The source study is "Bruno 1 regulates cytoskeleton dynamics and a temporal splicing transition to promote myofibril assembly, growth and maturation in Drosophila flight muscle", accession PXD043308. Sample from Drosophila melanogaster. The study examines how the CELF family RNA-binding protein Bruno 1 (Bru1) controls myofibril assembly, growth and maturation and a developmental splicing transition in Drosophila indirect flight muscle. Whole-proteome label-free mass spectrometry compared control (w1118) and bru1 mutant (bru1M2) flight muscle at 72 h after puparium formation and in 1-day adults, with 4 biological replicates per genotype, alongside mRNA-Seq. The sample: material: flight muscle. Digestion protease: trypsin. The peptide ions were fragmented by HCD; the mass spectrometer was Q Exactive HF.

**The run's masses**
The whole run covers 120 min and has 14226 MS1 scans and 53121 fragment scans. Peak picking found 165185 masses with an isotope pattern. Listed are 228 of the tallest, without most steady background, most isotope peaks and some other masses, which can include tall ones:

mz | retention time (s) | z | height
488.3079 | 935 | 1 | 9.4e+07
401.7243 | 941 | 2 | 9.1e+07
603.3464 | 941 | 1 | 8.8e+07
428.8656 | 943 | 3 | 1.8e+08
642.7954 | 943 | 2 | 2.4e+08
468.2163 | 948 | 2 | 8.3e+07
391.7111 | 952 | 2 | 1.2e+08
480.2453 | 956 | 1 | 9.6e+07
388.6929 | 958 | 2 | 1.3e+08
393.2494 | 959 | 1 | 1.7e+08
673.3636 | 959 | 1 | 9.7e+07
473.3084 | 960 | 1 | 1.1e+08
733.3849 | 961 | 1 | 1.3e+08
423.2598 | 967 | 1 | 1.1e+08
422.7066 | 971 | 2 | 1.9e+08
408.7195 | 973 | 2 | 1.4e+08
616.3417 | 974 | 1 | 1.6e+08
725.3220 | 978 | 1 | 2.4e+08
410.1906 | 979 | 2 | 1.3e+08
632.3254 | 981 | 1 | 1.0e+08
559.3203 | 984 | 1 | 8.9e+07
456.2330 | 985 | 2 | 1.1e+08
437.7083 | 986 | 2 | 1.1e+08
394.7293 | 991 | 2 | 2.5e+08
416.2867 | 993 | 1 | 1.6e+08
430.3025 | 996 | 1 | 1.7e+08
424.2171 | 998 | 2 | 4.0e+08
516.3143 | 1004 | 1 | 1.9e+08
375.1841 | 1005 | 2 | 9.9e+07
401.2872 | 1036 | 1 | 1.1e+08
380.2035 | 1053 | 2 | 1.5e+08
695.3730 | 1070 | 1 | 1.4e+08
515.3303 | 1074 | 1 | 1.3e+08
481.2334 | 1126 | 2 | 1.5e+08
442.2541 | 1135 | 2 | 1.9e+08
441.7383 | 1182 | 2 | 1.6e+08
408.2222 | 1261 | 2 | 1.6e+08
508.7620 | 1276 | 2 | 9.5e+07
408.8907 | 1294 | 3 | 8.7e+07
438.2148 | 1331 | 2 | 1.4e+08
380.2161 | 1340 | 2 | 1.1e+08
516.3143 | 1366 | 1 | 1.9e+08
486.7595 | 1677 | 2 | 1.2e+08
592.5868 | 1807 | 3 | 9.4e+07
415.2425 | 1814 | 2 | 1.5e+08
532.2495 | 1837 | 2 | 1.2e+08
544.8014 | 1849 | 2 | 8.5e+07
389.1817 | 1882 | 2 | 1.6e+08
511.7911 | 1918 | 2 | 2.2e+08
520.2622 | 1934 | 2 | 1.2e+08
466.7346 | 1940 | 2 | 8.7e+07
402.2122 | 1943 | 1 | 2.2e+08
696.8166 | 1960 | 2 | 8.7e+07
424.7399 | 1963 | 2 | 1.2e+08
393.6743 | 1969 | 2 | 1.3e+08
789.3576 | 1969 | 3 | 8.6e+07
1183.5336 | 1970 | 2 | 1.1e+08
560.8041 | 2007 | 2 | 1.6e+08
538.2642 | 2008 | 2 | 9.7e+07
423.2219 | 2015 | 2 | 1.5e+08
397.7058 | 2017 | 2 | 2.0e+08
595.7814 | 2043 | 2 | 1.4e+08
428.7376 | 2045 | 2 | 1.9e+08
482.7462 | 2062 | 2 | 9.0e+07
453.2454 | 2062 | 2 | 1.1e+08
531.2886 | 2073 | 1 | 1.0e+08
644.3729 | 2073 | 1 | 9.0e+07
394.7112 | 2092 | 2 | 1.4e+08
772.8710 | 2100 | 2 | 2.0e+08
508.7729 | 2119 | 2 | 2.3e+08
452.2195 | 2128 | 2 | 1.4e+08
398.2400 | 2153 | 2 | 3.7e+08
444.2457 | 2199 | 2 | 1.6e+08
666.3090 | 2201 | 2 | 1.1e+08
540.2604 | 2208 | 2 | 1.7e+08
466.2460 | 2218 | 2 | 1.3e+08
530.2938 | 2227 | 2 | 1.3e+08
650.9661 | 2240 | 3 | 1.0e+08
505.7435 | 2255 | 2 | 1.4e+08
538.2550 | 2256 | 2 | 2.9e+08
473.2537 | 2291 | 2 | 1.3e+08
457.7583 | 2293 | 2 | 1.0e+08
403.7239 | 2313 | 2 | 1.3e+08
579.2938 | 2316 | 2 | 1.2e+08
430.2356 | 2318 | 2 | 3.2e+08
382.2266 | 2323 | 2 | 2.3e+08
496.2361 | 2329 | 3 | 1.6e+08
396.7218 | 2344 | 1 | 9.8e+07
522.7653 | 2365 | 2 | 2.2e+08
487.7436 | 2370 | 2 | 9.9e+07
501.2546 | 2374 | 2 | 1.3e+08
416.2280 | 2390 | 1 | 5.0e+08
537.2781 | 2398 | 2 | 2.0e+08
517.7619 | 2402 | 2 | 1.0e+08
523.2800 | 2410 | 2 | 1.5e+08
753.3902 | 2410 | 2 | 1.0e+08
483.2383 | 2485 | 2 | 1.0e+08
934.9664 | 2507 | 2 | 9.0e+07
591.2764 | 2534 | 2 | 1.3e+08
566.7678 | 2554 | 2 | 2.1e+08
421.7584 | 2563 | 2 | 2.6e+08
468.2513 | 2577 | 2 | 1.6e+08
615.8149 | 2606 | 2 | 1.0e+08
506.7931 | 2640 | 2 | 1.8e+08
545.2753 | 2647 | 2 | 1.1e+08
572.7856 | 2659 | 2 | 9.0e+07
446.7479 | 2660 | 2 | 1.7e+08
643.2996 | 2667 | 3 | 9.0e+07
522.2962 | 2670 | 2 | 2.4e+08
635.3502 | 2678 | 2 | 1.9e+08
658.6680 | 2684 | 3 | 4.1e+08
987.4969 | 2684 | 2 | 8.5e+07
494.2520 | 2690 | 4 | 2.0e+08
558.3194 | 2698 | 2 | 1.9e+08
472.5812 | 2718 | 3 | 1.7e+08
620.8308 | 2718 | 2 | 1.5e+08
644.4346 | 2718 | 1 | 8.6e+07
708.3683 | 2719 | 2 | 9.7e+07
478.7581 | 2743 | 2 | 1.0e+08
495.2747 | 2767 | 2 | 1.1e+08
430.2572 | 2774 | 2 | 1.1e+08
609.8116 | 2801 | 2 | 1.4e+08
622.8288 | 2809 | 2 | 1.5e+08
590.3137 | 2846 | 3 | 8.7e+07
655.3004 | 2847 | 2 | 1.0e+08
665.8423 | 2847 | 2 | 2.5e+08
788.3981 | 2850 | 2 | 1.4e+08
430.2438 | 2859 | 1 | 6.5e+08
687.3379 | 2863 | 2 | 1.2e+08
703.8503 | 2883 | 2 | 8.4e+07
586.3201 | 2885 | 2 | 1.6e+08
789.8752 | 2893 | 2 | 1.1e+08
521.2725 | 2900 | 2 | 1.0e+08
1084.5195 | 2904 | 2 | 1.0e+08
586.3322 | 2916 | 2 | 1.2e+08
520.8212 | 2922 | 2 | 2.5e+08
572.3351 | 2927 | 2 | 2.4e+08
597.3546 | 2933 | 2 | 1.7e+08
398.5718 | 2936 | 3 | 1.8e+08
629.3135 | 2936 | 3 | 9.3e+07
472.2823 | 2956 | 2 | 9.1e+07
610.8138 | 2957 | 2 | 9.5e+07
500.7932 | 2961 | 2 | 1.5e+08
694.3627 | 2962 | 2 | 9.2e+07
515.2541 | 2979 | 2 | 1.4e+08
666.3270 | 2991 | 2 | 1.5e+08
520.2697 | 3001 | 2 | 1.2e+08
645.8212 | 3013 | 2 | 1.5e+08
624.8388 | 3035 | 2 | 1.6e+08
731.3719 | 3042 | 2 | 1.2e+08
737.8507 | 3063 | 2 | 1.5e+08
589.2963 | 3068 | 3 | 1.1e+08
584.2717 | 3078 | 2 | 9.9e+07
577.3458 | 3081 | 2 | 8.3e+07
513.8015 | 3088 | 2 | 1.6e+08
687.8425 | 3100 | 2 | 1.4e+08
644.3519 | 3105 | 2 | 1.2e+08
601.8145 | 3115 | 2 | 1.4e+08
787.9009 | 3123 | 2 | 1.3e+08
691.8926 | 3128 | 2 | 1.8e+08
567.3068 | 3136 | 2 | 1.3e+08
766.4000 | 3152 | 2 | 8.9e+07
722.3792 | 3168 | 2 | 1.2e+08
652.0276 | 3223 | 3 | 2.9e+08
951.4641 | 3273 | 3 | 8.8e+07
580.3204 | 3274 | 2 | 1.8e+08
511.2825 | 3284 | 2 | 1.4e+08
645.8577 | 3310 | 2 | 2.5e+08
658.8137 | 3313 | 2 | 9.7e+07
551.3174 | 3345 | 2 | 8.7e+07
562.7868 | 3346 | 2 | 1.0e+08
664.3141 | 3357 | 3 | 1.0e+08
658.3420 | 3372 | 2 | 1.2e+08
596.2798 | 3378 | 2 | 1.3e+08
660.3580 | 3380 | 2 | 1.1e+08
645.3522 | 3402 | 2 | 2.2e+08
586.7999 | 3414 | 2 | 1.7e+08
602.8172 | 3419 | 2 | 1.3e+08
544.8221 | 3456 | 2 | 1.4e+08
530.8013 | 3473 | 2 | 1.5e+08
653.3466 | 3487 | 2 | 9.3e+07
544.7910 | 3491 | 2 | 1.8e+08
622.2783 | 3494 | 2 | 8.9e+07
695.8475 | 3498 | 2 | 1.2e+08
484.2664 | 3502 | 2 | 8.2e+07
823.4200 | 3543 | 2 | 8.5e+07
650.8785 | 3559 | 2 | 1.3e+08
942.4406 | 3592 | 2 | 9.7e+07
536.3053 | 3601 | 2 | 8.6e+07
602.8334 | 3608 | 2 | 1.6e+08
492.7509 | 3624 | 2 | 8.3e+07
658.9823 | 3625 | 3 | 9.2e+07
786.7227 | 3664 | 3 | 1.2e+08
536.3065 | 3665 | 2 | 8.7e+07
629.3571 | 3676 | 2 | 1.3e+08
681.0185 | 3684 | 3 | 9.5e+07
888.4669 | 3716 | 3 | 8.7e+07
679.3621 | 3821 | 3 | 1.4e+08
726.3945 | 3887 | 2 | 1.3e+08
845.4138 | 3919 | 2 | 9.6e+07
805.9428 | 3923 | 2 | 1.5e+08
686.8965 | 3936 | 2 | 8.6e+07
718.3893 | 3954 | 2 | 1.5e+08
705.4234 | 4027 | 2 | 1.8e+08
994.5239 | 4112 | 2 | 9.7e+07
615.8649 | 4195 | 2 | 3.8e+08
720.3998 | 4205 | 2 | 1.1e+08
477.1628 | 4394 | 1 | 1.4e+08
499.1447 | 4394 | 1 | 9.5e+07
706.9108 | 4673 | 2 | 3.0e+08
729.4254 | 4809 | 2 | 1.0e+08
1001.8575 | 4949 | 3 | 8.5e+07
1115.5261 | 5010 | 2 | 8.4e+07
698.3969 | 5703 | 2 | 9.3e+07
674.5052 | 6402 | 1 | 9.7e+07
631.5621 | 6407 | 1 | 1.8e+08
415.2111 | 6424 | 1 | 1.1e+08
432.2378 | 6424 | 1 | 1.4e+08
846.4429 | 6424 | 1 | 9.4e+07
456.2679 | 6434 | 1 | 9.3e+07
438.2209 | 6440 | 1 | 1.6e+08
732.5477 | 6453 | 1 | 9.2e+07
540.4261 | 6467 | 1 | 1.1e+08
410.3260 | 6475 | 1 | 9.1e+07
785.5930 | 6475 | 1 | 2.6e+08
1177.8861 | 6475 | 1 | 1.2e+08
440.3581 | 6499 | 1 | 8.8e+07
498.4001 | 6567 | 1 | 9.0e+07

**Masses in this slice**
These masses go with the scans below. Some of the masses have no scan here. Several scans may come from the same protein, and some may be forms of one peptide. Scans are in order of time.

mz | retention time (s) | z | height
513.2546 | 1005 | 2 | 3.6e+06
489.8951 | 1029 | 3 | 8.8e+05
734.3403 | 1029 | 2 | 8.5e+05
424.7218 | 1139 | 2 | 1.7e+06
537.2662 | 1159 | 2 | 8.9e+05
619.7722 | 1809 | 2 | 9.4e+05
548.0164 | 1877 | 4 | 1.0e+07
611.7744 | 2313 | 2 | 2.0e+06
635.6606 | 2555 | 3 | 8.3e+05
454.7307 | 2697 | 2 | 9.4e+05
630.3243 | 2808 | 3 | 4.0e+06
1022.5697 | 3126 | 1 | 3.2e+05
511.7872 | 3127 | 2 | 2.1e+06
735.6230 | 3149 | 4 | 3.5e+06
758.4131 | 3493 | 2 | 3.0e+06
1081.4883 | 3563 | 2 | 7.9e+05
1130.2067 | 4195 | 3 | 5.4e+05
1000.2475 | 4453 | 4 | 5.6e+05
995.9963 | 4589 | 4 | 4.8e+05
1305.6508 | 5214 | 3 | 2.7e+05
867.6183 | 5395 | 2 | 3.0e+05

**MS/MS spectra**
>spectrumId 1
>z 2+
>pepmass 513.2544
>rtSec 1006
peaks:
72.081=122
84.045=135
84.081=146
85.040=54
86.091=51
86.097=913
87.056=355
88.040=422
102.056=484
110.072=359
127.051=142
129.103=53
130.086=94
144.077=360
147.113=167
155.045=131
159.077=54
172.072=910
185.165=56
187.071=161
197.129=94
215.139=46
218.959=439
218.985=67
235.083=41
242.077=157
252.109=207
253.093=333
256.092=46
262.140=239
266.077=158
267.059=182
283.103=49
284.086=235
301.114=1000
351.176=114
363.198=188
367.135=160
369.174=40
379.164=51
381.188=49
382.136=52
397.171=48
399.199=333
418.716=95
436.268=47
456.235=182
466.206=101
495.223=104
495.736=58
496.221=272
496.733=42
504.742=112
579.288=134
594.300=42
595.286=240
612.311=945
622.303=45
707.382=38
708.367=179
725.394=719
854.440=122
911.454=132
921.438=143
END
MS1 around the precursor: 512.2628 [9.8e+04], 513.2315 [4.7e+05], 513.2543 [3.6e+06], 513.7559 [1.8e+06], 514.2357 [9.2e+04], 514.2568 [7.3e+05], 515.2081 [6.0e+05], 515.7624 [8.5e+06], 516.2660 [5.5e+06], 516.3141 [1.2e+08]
Candidates, best first:
1. NGEIVNHDK - 0.99
Annotated peaks: 301.114 [b3+], 612.311 [y5+], 86.097 [immonium L/I], 172.072 [b2+], 725.394 [y6+], 102.056 [immonium E], 88.040 [immonium D], 144.077 [a2+], 110.072 [immonium H], 87.056 [a1+], 253.093 [internal HD], 399.199 [y3+], 496.221 [y4-NH3+], 595.286 [y5-NH3+], 262.140 [y2+], 284.086 [b3-NH3+], 252.109 [internal NH], 363.198 [y6++], 456.235 [y8++], 708.367 [y6-NH3+], 147.113 [y1+], 187.071 [internal GE], 367.135 [internal NHD], 84.081 [immonium K-NH3], 84.045 [immonium E-H2O], 911.454 [y8+], 155.045 [b2-NH3+], 72.081 [immonium V], 854.440 [y7+], 351.176 [internal VNH], 504.742 [precursor-NH3++], 466.206 [internal VNHD], 418.716 [y7-H2O++], 130.086 [y1-NH3+], 159.077 [internal GE-CO], 129.103 [y1-H2O+], 381.188 [y3-H2O+], 283.103 [b3-H2O+], 397.171 [b4-NH3+], 594.300 [y5-H2O+], 707.382 [y6-H2O+]

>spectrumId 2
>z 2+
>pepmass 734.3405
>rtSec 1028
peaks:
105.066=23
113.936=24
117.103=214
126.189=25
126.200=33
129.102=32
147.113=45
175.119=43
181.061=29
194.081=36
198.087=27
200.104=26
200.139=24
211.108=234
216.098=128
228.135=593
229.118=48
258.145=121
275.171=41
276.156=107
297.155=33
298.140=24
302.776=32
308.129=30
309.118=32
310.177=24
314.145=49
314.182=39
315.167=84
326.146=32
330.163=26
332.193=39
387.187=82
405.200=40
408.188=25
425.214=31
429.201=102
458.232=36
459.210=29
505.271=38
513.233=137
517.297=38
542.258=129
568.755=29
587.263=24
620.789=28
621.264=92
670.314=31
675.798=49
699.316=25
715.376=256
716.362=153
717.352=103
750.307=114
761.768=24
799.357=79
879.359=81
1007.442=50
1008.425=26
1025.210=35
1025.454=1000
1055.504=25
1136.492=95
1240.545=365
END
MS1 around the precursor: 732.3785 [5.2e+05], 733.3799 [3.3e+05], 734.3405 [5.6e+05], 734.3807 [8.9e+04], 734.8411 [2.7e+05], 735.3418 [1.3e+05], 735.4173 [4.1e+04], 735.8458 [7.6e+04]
Candidates, best first:
1. VQSQPEEQHEEK - 0.99
Annotated peaks: 1025.454 [y8+], 228.135 [b2+], 1240.545 [y10+], 211.108 [b2-NH3+], 513.233 [y8++], 542.258 [y4+], 216.098 [internal QS], 258.145 [y2-H2O+], 750.307 [internal PEEQHE], 276.156 [y2+], 1136.492 [y9-NH3+], 621.264 [internal PEEQH], 315.167 [b3+], 387.187 [y3-H2O+], 799.357 [y6+], 1007.442 [y8-H2O+], 675.798 [y11-H2O++], 147.113 [y1+], 405.200 [y3+], 297.155 [b3-H2O+], 129.102 [y1-H2O+], 670.314 [y5+], 425.214 [b4-H2O+], 198.087 [internal QS-H2O], 1008.425 [y8-NH3+], 200.139 [a2+], 298.140 [b3-NH3+]

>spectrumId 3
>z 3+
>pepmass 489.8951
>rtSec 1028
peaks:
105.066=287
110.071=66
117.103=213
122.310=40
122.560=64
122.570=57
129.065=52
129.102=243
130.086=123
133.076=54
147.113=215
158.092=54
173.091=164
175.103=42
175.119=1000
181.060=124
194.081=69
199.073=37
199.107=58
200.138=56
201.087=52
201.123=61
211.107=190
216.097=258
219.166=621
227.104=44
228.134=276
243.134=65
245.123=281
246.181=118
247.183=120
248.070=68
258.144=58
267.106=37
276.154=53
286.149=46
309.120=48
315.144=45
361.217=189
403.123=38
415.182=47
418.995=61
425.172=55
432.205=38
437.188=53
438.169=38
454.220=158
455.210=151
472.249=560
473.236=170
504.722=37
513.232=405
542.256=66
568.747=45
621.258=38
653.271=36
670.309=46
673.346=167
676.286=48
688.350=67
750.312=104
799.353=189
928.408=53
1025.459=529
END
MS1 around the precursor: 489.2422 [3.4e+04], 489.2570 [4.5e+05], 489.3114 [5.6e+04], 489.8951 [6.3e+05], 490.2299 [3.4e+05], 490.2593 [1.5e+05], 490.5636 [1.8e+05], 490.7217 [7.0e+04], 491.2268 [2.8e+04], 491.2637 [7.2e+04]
Same neutral mass as scan 2, in a different charge state and at about the same time. Recurring here: that scan's b2+, y1+, y2+, y4+, y5+, y6+, y8+ and y8++.
Candidates, best first:
1. VQSQPEEQHEEK - 0.99
Annotated peaks: 1025.459 [y8+], 513.232 [y8++], 228.134 [b2+], 129.102 [y1-H2O+], 147.113 [y1+], 211.107 [b2-NH3+], 799.353 [y6+], 130.086 [y1-NH3+], 542.256 [y4+], 110.071 [immonium H], 258.144 [y2-H2O+], 200.138 [a2+], 928.408 [y7+], 276.154 [y2+], 676.286 [y11-NH3++], 670.309 [y5+], 568.747 [y9-NH3++], 621.258 [internal PEEQH], 504.722 [y8-NH3++]

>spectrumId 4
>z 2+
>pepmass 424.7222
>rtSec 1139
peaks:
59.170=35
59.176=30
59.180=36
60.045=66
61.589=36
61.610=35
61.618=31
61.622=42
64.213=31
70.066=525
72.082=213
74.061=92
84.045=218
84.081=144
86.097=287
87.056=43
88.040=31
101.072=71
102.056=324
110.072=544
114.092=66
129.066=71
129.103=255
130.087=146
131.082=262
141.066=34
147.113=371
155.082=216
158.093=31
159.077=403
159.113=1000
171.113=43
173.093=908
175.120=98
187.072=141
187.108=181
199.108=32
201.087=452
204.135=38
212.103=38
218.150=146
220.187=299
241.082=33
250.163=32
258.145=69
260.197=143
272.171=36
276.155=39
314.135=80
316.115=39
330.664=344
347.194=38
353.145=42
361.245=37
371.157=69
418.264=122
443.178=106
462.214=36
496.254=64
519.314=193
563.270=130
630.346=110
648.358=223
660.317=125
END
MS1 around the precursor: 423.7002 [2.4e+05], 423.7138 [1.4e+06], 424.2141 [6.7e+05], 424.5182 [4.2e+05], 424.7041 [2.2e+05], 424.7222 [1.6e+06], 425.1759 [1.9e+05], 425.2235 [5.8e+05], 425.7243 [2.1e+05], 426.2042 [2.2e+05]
Candidates, best first:
1. AEETGTLK - 0.99
Annotated peaks: 173.093 [a2+], 201.087 [b2+], 147.113 [y1+], 102.056 [immonium E], 86.097 [immonium L/I], 129.103 [y1-H2O+], 648.358 [y6+], 84.045 [immonium E-H2O], 519.314 [y5+], 130.087 [y1-NH3+], 84.081 [immonium K-NH3], 260.197 [y2+], 418.264 [y4+], 630.346 [y6-H2O+], 74.061 [immonium T], 361.245 [y3+]

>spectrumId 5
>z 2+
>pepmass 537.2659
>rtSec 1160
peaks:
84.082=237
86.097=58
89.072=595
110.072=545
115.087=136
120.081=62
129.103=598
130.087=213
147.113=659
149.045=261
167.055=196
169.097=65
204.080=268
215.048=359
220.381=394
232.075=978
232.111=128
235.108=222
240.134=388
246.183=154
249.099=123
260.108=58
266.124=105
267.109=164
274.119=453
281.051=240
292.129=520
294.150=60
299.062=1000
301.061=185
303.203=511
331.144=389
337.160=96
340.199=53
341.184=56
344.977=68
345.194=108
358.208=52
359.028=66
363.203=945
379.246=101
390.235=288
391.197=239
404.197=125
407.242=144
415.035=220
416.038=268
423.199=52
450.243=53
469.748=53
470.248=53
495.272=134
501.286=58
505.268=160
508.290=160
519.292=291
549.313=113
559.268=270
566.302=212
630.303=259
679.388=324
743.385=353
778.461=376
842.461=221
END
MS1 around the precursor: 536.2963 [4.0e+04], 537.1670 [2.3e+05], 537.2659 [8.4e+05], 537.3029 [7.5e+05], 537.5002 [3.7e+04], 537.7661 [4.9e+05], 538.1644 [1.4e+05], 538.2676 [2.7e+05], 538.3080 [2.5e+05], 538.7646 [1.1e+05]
Candidates, best first:
1. AC[Carbamidomethyl]VLAHQM[Oxidation]K - 0.99
Annotated peaks: 232.075 [b2+], 147.113 [y1+], 129.103 [y1-H2O+], 110.072 [immonium H], 331.144 [b3+], 778.461 [y7-CH4SO+], 743.385 [y6+], 679.388 [y6-CH4SO+], 559.268 [y4+], 204.080 [a2+], 630.303 [y5+], 84.082 [immonium K-NH3], 842.461 [y7+], 130.087 [y1-NH3+], 566.302 [y5-CH4SO+], 505.268 [precursor-CH4SO++], 495.272 [y4-CH4SO+], 404.197 [y3-H2O+], 337.160 [internal AHQ], 294.150 [y2+], 86.097 [immonium L/I], 450.243 [internal LAHQ], 358.208 [y3-CH4SO+]

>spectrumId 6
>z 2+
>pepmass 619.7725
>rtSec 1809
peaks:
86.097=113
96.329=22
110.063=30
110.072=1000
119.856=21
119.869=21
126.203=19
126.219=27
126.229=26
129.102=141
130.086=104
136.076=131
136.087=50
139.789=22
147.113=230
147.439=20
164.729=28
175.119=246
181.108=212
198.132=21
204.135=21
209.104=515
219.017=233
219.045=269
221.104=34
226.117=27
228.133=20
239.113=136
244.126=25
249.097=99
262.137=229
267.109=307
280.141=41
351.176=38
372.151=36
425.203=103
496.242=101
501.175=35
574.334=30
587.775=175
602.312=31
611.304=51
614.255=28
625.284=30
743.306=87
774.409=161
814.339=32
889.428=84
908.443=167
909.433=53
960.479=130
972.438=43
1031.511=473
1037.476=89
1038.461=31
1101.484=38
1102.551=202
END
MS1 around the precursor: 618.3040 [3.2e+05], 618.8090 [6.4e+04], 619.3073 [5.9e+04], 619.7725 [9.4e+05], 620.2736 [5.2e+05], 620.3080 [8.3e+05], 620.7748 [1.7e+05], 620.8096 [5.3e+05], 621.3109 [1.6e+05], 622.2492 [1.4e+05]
Candidates, best first:
1. HESM[Oxidation]IEAYDK - 0.99
Annotated peaks: 110.072 [immonium H], 267.109 [b2+], 147.113 [y1+], 262.137 [y2+], 587.775 [precursor-CH4SO++], 129.102 [y1-H2O+], 239.113 [a2+], 136.076 [immonium Y], 86.097 [immonium L/I], 130.086 [y1-NH3+], 425.203 [y3+], 496.242 [y4+], 249.097 [b2-H2O+], 1037.476 [y9-CH4SO+], 743.306 [b6+], 972.438 [y8+], 1101.484 [y9+], 372.151 [b6++], 501.175 [b4+], 814.339 [b7+], 625.284 [y5+], 614.255 [b5+], 244.126 [y2-H2O+]
Likely interfering peptide: HAAADAEAQSLR [z=2] - 175.119 [y1+], 209.104 [b2+], 280.141 [b3+], 351.176 [b4+], 574.334 [y5+], 774.409 [y7+], 960.479 [y9+], 1031.511 [y10+], 1102.551 [y11+]

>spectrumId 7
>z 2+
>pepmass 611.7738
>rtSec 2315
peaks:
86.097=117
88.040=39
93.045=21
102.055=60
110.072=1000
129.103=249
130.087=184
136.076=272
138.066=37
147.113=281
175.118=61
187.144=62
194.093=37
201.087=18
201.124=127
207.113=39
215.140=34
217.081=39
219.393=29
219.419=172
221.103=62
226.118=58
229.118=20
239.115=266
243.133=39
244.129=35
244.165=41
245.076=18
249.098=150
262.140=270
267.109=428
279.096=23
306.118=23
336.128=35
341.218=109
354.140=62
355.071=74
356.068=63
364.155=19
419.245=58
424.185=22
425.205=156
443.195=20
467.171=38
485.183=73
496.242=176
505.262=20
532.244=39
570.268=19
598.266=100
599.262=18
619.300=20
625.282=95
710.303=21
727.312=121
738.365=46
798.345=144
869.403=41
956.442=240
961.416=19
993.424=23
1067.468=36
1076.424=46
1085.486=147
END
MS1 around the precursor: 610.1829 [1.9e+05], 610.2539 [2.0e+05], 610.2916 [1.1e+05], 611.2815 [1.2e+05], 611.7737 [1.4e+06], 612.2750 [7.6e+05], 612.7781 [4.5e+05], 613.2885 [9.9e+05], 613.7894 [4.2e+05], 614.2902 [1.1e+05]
Relative to scan 6, this peptide measures about 16.00 Da lighter. Recurring here: scan 6's b2+, y1+, y2+, y3+, y4+ and y5+. Moved by the same mass, divided by the ion's charge: that scan's b4+ to 485.183, b5+ to 598.266, b6+ to 727.312, b6++ to 364.155, b7+ to 798.345.
Candidates, best first:
1. HESMIEAYDK - 0.99
Annotated peaks: 110.072 [immonium H], 267.109 [b2+], 147.113 [y1+], 136.076 [immonium Y], 262.140 [y2+], 239.115 [a2+], 129.103 [y1-H2O+], 956.442 [y8+], 130.087 [y1-NH3+], 496.242 [y4+], 425.205 [y3+], 249.098 [b2-H2O+], 1085.486 [y9+], 798.345 [b7+], 727.312 [b6+], 86.097 [immonium L/I], 598.266 [b5+], 625.282 [y5+], 485.183 [b4+], 354.140 [b3+], 102.055 [immonium E], 1076.424 [b9+], 738.365 [y6+], 869.403 [y7+], 243.133 [internal IE], 217.081 [internal ES], 88.040 [immonium D], 467.171 [b4-H2O+], 1067.468 [y9-H2O+], 336.128 [b3-H2O+], 244.129 [y2-H2O+], 215.140 [internal IE-CO], 279.096 [internal YD], 961.416 [b8+], 364.155 [b6++], 570.268 [a5+], 201.087 [internal EA]

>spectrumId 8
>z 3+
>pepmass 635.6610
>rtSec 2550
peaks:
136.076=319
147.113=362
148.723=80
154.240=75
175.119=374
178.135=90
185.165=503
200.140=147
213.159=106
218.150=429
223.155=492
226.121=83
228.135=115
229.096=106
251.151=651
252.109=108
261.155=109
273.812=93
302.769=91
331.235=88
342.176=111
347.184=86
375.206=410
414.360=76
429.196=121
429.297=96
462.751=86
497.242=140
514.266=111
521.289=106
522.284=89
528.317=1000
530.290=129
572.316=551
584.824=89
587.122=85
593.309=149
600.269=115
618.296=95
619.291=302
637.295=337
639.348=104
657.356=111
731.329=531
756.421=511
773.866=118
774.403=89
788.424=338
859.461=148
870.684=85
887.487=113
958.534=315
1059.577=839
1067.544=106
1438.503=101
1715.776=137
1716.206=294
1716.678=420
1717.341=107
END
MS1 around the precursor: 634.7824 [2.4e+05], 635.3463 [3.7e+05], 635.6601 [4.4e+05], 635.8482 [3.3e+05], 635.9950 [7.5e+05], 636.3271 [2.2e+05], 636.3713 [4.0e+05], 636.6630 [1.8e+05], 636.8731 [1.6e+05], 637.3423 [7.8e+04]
Candidates, best first:
1. HLNGVAM[Oxidation]VHAENGDIIAK - 0.90
Annotated peaks: 251.151 [b2+], 731.329 [b14++], 223.155 [a2+], 218.150 [y2+], 147.113 [y1+], 859.461 [y8+], 200.140 [y2-H2O+], 228.135 [internal GVA], 514.266 [y15+++], 342.176 [internal NGVA], 521.289 [b5+], 1067.544 [y10+], 331.235 [y3+], 347.184 [b3-H2O+]

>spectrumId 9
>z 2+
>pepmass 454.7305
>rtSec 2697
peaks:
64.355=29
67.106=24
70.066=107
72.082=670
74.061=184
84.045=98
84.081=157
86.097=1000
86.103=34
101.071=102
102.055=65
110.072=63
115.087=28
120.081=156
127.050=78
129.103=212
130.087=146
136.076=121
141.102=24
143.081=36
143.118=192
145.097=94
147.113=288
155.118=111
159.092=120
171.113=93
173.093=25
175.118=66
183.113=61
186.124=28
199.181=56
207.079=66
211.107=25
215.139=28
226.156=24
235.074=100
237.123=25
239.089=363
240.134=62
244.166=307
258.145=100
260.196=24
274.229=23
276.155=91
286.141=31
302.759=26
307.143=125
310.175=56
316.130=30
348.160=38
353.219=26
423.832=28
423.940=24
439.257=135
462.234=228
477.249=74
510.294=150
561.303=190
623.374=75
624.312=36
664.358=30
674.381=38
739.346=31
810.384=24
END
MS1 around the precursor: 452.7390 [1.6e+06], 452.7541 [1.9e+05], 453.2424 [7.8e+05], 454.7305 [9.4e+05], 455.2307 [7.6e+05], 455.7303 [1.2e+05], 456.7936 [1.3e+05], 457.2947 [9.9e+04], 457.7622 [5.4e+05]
Candidates, best first:
1. M[Oxidation]SLVWEK - 0.99
Annotated peaks: 86.097 [immonium L/I], 72.082 [immonium V], 147.113 [y1+], 462.234 [y3+], 129.103 [y1-H2O+], 561.303 [y4+], 84.081 [immonium K-NH3], 130.087 [y1-NH3+], 159.092 [immonium W], 235.074 [b2+], 258.145 [y2-H2O+], 84.045 [immonium E-H2O], 276.155 [y2+], 207.079 [a2+], 102.055 [immonium E], 348.160 [b3+], 674.381 [y5+], 316.130 [internal WE]

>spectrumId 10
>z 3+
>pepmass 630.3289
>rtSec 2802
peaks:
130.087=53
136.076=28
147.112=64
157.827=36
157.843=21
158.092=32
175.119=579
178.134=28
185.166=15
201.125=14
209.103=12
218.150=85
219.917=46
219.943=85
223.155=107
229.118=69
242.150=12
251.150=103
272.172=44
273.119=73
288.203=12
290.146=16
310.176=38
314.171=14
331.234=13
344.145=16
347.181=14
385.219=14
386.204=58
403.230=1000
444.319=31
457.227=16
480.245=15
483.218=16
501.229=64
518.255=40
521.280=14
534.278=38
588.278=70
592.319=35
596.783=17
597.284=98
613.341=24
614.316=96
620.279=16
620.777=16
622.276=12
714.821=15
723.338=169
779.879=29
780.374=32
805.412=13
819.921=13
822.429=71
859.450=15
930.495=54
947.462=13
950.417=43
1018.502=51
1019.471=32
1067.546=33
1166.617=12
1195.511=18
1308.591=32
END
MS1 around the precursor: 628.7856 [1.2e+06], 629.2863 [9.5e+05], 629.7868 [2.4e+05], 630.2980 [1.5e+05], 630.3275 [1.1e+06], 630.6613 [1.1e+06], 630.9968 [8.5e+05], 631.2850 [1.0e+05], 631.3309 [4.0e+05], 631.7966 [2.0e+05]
Relative to scan 8, the neutral mass is about 16.00 Da lighter. Shared peaks include that scan's b2+, b5+, y1+, y2+, y3+, y8+ and y10+. Moved by the same mass, divided by the ion's charge: that scan's b14++ to 723.338.
Candidates, best first:
1. HLNGVAMVHAENGDIIAK - 0.99
Annotated peaks: 723.338 [b14++], 223.155 [a2+], 251.150 [b2+], 218.150 [y2+], 822.429 [b8+], 147.112 [y1+], 930.495 [y9+], 130.087 [y1-NH3+], 534.278 [y10++], 592.319 [b6+], 1067.546 [y10+], 780.374 [b15++ iso1], 444.319 [y4+], 779.879 [b15++], 457.227 [y9-NH3++], 480.245 [b9++], 714.821 [b14-NH3++], 859.450 [y8+], 521.280 [b5+], 201.125 [y2-NH3+], 347.181 [b3-H2O+], 819.921 [y16++], 331.234 [y3+], 805.412 [b8-NH3+], 1166.617 [y11+]

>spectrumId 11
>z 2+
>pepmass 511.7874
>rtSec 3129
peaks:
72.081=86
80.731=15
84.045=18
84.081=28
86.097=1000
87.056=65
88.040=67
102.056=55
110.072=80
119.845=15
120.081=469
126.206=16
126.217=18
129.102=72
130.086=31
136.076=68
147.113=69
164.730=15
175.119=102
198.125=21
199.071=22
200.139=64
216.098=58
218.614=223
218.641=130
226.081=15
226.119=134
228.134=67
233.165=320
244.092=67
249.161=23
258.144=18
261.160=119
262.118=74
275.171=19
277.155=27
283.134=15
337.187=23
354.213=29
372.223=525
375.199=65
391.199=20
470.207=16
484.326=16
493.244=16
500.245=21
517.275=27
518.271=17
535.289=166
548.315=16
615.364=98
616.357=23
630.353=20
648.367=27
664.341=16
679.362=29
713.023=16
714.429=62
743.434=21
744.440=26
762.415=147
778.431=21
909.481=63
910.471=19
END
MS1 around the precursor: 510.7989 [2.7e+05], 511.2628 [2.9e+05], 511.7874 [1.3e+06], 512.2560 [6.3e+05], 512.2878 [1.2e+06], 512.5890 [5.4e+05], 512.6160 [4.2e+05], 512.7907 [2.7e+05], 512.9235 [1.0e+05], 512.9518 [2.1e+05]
Candidates, best first:
1. IFNIYPQK - 0.99
Annotated peaks: 86.097 [immonium L/I], 372.223 [y3+], 120.081 [immonium F], 233.165 [a2+], 535.289 [y4+], 762.415 [y6+], 226.119 [internal PQ], 261.160 [b2+], 262.118 [internal FN], 129.102 [y1-H2O+], 147.113 [y1+], 136.076 [immonium Y], 228.134 [internal NI], 87.056 [immonium N], 375.199 [b3+], 200.139 [internal NI-CO], 909.481 [y7+], 130.086 [y1-NH3+], 354.213 [y3-H2O+], 84.081 [immonium K-NH3], 277.155 [internal IY], 648.367 [y5+], 517.275 [y4-H2O+], 249.161 [internal IY-CO], 198.125 [internal PQ-CO], 391.199 [internal NIY], 275.171 [y2+], 84.045 [immonium Q-NH3], 258.144 [y2-NH3+]

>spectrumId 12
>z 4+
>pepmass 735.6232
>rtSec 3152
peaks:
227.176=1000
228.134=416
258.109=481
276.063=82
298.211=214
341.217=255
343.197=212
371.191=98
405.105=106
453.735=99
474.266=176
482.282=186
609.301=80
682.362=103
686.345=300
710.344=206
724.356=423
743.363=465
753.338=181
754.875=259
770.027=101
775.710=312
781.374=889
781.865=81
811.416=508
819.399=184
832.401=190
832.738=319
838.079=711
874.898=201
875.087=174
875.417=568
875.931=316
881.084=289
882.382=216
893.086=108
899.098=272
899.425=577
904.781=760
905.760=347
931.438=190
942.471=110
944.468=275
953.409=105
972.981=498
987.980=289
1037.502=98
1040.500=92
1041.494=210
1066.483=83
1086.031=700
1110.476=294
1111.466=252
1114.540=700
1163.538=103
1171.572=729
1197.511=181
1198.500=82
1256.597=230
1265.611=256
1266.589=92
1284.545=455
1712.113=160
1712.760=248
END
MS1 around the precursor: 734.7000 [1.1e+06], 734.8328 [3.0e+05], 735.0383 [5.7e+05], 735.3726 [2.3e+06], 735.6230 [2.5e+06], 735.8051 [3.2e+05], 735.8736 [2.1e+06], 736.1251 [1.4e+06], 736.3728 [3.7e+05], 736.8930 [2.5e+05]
Candidates, best first:
1. LLAEGINGPEGHELSRPEEVEAEAVHR via the M+1 peak - 0.95
Annotated peaks: 227.176 [b2+], 781.374 [y21+++], 904.781 [y25+++], 1171.572 [y21++], 838.079 [y23+++], 1086.031 [y19++], 1114.540 [y20++], 811.416 [y7+], 972.981 [y17++], 258.109 [internal AEG], 743.363 [y20+++], 724.356 [y19+++], 228.134 [internal IN], 875.931 [y15++], 881.084 [y24+++], 944.468 [y16++], 754.875 [y13++], 1265.611 [y11+], 1256.597 [y23++], 298.211 [b3+], 482.282 [y4+], 942.471 [y26+++], 682.362 [y6+], 1037.502 [y18++], 371.191 [internal LAEG]

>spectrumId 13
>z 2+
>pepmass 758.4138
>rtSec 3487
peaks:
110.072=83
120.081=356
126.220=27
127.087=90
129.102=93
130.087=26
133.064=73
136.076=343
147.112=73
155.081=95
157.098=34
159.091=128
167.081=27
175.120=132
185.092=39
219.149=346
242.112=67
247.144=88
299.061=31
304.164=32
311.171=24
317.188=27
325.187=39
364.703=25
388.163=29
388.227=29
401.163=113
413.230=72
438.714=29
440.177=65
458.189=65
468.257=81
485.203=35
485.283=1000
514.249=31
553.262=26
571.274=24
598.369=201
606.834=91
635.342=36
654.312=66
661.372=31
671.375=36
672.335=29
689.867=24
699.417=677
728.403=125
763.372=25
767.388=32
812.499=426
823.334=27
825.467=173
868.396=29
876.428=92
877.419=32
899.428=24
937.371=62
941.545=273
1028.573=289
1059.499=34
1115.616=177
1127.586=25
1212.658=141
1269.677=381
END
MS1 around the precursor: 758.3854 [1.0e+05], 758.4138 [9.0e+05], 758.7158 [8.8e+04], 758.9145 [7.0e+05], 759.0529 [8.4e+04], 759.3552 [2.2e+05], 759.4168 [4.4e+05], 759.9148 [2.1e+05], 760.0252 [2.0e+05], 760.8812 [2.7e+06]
Candidates, best first:
1. FVGPSSEITIPGGVR - 0.99
Annotated peaks: 485.283 [y5+], 699.417 [y7+], 812.499 [y8+], 1269.677 [y13+], 120.081 [immonium F], 219.149 [a2+], 1028.573 [y10+], 941.545 [y9+], 598.369 [y6+], 1115.616 [y11+], 1212.658 [y12+], 175.120 [y1+], 155.081 [internal GP], 129.102 [internal VG-CO], 606.834 [y12++], 127.087 [internal GP-CO], 247.144 [b2+], 468.257 [y5-NH3+], 242.112 [internal GPS], 185.092 [internal PS], 325.187 [internal IPGG], 635.342 [y13++], 157.098 [internal VG], 304.164 [b3+], 514.249 [internal PSSEI], 388.227 [y4+], 167.081 [internal PS-H2O], 311.171 [internal PGGV]

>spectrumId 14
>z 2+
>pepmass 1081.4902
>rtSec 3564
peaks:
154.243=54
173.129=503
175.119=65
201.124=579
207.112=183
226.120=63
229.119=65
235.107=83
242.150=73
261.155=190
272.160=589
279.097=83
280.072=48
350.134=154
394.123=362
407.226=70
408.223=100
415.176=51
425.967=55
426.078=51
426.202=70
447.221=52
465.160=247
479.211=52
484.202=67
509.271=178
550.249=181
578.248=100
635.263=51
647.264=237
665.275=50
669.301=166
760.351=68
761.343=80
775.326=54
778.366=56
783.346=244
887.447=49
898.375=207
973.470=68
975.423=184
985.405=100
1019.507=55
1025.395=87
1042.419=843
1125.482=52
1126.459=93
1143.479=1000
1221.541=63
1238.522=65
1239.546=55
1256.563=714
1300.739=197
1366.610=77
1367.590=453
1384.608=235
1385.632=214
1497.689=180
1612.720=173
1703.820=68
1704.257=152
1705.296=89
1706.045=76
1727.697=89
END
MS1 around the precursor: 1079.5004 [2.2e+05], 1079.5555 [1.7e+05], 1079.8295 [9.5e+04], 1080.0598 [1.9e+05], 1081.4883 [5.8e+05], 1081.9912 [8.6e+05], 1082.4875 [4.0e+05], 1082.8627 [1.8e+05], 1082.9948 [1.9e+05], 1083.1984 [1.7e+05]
Candidates, best first:
1. SLAYDDLQLTGSDNC[Carbamidomethyl]TFNK - 0.99
Annotated peaks: 1143.479 [y10+], 1042.419 [y9+], 1256.563 [y11+], 272.160 [b3+], 201.124 [b2+], 173.129 [a2+], 1367.590 [y12-NH3+], 394.123 [internal YDD], 465.160 [internal AYDD], 783.346 [y6+], 647.264 [b6-H2O+], 1384.608 [y12+], 898.375 [y7+], 261.155 [y2+], 207.112 [internal AY-CO], 550.249 [b5+], 1497.689 [y13+], 509.271 [y4+], 1612.720 [y14+], 669.301 [y5+], 350.134 [internal AYD], 408.223 [y3+], 985.405 [y8+], 1126.459 [y10-NH3+], 1025.395 [y9-NH3+], 279.097 [internal YD], 235.107 [internal AY], 1366.610 [y12-H2O+], 242.150 [internal LQ], 760.351 [b7-H2O+], 229.119 [internal DL], 778.366 [b7+], 1019.507 [b9+], 1239.546 [y11-NH3+], 1125.482 [y10-H2O+], 665.275 [b6+]

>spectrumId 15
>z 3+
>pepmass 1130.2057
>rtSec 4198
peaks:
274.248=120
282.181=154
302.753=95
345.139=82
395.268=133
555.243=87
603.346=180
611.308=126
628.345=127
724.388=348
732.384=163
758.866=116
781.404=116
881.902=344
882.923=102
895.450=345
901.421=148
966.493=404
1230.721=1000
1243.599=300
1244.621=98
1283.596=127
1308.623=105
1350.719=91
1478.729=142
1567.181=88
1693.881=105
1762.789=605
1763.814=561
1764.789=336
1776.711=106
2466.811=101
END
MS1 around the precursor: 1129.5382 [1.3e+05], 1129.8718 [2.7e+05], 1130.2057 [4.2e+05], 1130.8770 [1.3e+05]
Candidates, best first:
1. AEEPIAIISQESNIEPDGSYNYAYETANGIK via the M+2 peak - 0.85
2. something else - 0.15
Annotated peaks: 1762.789 [y16+], 966.493 [y9+], 724.388 [b7+], 895.450 [y8+], 881.902 [y16++], 1243.599 [y11+], 603.346 [y6+], 732.384 [y7+], 282.181 [internal PIA], 1478.729 [b14-NH3+], 395.268 [internal PIAI], 611.308 [b6+], 345.139 [internal SQE]

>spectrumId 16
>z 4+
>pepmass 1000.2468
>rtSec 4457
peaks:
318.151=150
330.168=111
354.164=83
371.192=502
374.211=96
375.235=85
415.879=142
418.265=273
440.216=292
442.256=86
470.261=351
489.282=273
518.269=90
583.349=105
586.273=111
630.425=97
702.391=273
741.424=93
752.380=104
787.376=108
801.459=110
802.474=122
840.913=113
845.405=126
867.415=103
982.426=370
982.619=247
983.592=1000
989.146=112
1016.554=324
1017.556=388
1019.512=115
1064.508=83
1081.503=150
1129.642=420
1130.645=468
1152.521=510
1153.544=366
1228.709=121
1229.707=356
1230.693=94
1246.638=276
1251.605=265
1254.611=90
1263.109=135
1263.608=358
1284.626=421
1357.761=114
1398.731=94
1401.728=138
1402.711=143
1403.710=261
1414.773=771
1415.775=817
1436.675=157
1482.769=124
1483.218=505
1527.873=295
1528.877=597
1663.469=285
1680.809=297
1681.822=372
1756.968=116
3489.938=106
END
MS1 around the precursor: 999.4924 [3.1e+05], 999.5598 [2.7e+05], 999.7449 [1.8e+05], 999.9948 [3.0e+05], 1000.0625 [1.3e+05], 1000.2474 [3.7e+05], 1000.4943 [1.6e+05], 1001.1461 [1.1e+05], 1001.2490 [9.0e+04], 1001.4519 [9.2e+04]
Candidates, best first:
1. TIDASGLM[Oxidation]IIPGGIDPHTHMQLPFGGAVAVDDFYHGTK via the M+3 peak - 0.85
2. something else - 0.15
Annotated peaks: 1152.521 [y10+], 1681.822 [y16+ iso1], 982.426 [y8+], 1263.608 [y23++ iso1], 1680.809 [y16+], 1251.605 [y11+], 1436.675 [y14+], 1081.503 [y9+], 1263.109 [y23++], 840.913 [y16++], 330.168 [b3+], 787.376 [b8-H2O+], 752.380 [y6+], 867.415 [y7+], 1254.611 [y23-NH3++]

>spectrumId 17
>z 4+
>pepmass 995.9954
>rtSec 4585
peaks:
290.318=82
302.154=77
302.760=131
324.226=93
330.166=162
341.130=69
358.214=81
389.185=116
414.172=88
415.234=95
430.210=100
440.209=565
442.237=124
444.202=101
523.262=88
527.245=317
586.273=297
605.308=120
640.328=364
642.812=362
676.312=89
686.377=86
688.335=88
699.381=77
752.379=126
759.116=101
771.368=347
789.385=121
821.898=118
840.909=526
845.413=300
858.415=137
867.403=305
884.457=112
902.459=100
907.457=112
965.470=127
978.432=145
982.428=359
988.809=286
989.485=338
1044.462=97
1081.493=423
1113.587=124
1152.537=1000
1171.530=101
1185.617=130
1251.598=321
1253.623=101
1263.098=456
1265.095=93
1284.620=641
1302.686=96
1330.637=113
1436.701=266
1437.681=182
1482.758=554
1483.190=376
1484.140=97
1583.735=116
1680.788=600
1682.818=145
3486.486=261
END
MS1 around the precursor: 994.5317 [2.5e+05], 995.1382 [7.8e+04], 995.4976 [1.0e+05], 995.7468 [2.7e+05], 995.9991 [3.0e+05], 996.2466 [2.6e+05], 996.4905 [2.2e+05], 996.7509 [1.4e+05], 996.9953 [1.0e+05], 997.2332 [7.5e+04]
Candidates, best first:
1. TIDASGLMIIPGGIDPHTHMQLPFGGAVAVDDFYHGTK via the M+2 peak - 0.85
2. something else - 0.15
Annotated peaks: 1152.537 [y10+], 1680.788 [y16+], 840.909 [y16++], 1263.098 [y23++], 1081.493 [y9+], 640.328 [b7-H2O+], 982.428 [y8+], 771.368 [b8-H2O+], 1251.598 [y11+], 527.245 [b6-H2O+], 867.403 [y7+], 988.809 [y28+++], 1436.701 [y14+], 330.166 [b3+], 752.379 [y6+], 442.237 [y4+], 789.385 [b8+], 605.308 [y5+], 1583.735 [y15+], 389.185 [internal SGLM], 884.457 [b9-H2O+], 430.210 [internal PFGGA], 902.459 [b9+], 415.234 [internal LPFG], 324.226 [internal IIP], 358.214 [internal LMI], 302.154 [internal GLM]

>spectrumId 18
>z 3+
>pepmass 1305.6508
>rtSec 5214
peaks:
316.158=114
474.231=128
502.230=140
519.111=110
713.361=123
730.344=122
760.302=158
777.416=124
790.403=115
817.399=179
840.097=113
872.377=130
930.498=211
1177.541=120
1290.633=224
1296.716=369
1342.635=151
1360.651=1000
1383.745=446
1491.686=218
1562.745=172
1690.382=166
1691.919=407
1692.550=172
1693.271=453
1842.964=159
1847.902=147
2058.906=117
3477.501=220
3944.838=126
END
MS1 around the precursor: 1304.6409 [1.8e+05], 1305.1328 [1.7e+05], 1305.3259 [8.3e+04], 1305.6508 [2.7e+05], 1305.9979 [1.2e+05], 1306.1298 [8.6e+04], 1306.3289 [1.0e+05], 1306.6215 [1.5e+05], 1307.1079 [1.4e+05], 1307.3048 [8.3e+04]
Candidates, best first:
1. FAELDIQIPVQEPISAMLAGN[Deamidated]LAMPAEGSLC[Carbamidomethyl]STPSVR via the M+1 peak - 0.40
2. FAELDIQIPVQ[Deamidated]EPISAMLAGNLAMPAEGSLC[Carbamidomethyl]STPSVR via the M+1 peak - 0.10
3. FAELDIQIPVQEPISAMLAGNLAMPAEGSLC[Carbamidomethyl]STPSVR via the M+2 peak - 0.05
4. something else - 0.45
Annotated peaks for the first candidate: 1360.651 [y13+], 1491.686 [y14+], 930.498 [b8+], 817.399 [b7+], 1562.745 [y15+], 1342.635 [y13-H2O+]

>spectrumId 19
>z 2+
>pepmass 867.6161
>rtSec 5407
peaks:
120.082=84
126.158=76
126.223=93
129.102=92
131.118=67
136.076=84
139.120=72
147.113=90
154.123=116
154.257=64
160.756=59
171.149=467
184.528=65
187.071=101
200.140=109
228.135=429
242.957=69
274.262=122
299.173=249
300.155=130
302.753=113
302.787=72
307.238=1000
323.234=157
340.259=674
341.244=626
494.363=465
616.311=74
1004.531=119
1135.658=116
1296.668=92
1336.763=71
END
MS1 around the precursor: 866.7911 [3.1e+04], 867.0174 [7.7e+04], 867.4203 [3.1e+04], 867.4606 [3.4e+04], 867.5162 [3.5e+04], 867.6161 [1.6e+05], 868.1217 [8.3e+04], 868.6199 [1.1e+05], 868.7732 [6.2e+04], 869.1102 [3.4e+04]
Candidates, best first: no confident match

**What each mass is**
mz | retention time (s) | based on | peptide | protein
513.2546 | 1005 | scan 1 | NGEIVNHDK | CRMP
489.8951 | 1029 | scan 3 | VQSQPEEQHEEK | CRMP
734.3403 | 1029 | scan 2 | VQSQPEEQHEEK | CRMP
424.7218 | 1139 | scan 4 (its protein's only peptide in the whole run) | AEETGTLK | Cpr49Ae (rests on one peptide)
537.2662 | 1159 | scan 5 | AC[Carbamidomethyl]VLAHQM[Oxidation]K | CRMP
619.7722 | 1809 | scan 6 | HESM[Oxidation]IEAYDK | CRMP
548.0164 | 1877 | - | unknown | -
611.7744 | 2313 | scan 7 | HESMIEAYDK | CRMP
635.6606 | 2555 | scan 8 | HLNGVAM[Oxidation]VHAENGDIIAK | CRMP
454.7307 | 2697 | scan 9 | M[Oxidation]SLVWEK | CRMP
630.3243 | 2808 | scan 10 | HLNGVAMVHAENGDIIAK | CRMP
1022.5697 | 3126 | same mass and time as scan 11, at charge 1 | IFNIYPQK | CRMP
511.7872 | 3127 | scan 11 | IFNIYPQK | CRMP
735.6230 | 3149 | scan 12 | LLAEGINGPEGHELSRPEEVEAEAVHR via the M+1 peak | CRMP
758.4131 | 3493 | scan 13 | FVGPSSEITIPGGVR | CRMP
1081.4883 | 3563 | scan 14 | SLAYDDLQLTGSDNC[Carbamidomethyl]TFNK | CRMP
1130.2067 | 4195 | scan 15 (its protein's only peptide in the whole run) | AEEPIAIISQESNIEPDGSYNYAYETANGIK via the M+2 peak | Cpr49Ae (rests on one peptide)
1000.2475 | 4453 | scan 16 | TIDASGLM[Oxidation]IIPGGIDPHTHMQLPFGGAVAVDDFYHGTK via the M+3 peak | CRMP
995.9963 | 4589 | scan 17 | TIDASGLMIIPGGIDPHTHMQLPFGGAVAVDDFYHGTK via the M+2 peak | CRMP
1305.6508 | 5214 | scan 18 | FAELDIQIPVQEPISAMLAGN[Deamidated]LAMPAEGSLC[Carbamidomethyl]STPSVR via the M+1 peak (only a guess) | CRMP, if the peptide is right
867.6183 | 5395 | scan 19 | unknown | -

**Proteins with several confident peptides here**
- Scans 1, 2, 3, 5, 6, 7, 8, 9, 10, 11, 12, 13, 14, 16 and 17: 11 peptides of dihydropyrimidinase (CRMP, D3YE81). These scans cover residues 26-34, 49-101, 120-129, 197-214, 219-254, 324-342, 366-372, 395-402 and 490-501 of its 589 residues. Scan 18 may belong here too.
- Scans 4 and 15: 2 peptides of Cuticular protein 49Ae (Cpr49Ae, Q95RB2). These scans cover residues 24-62 of its 134 residues.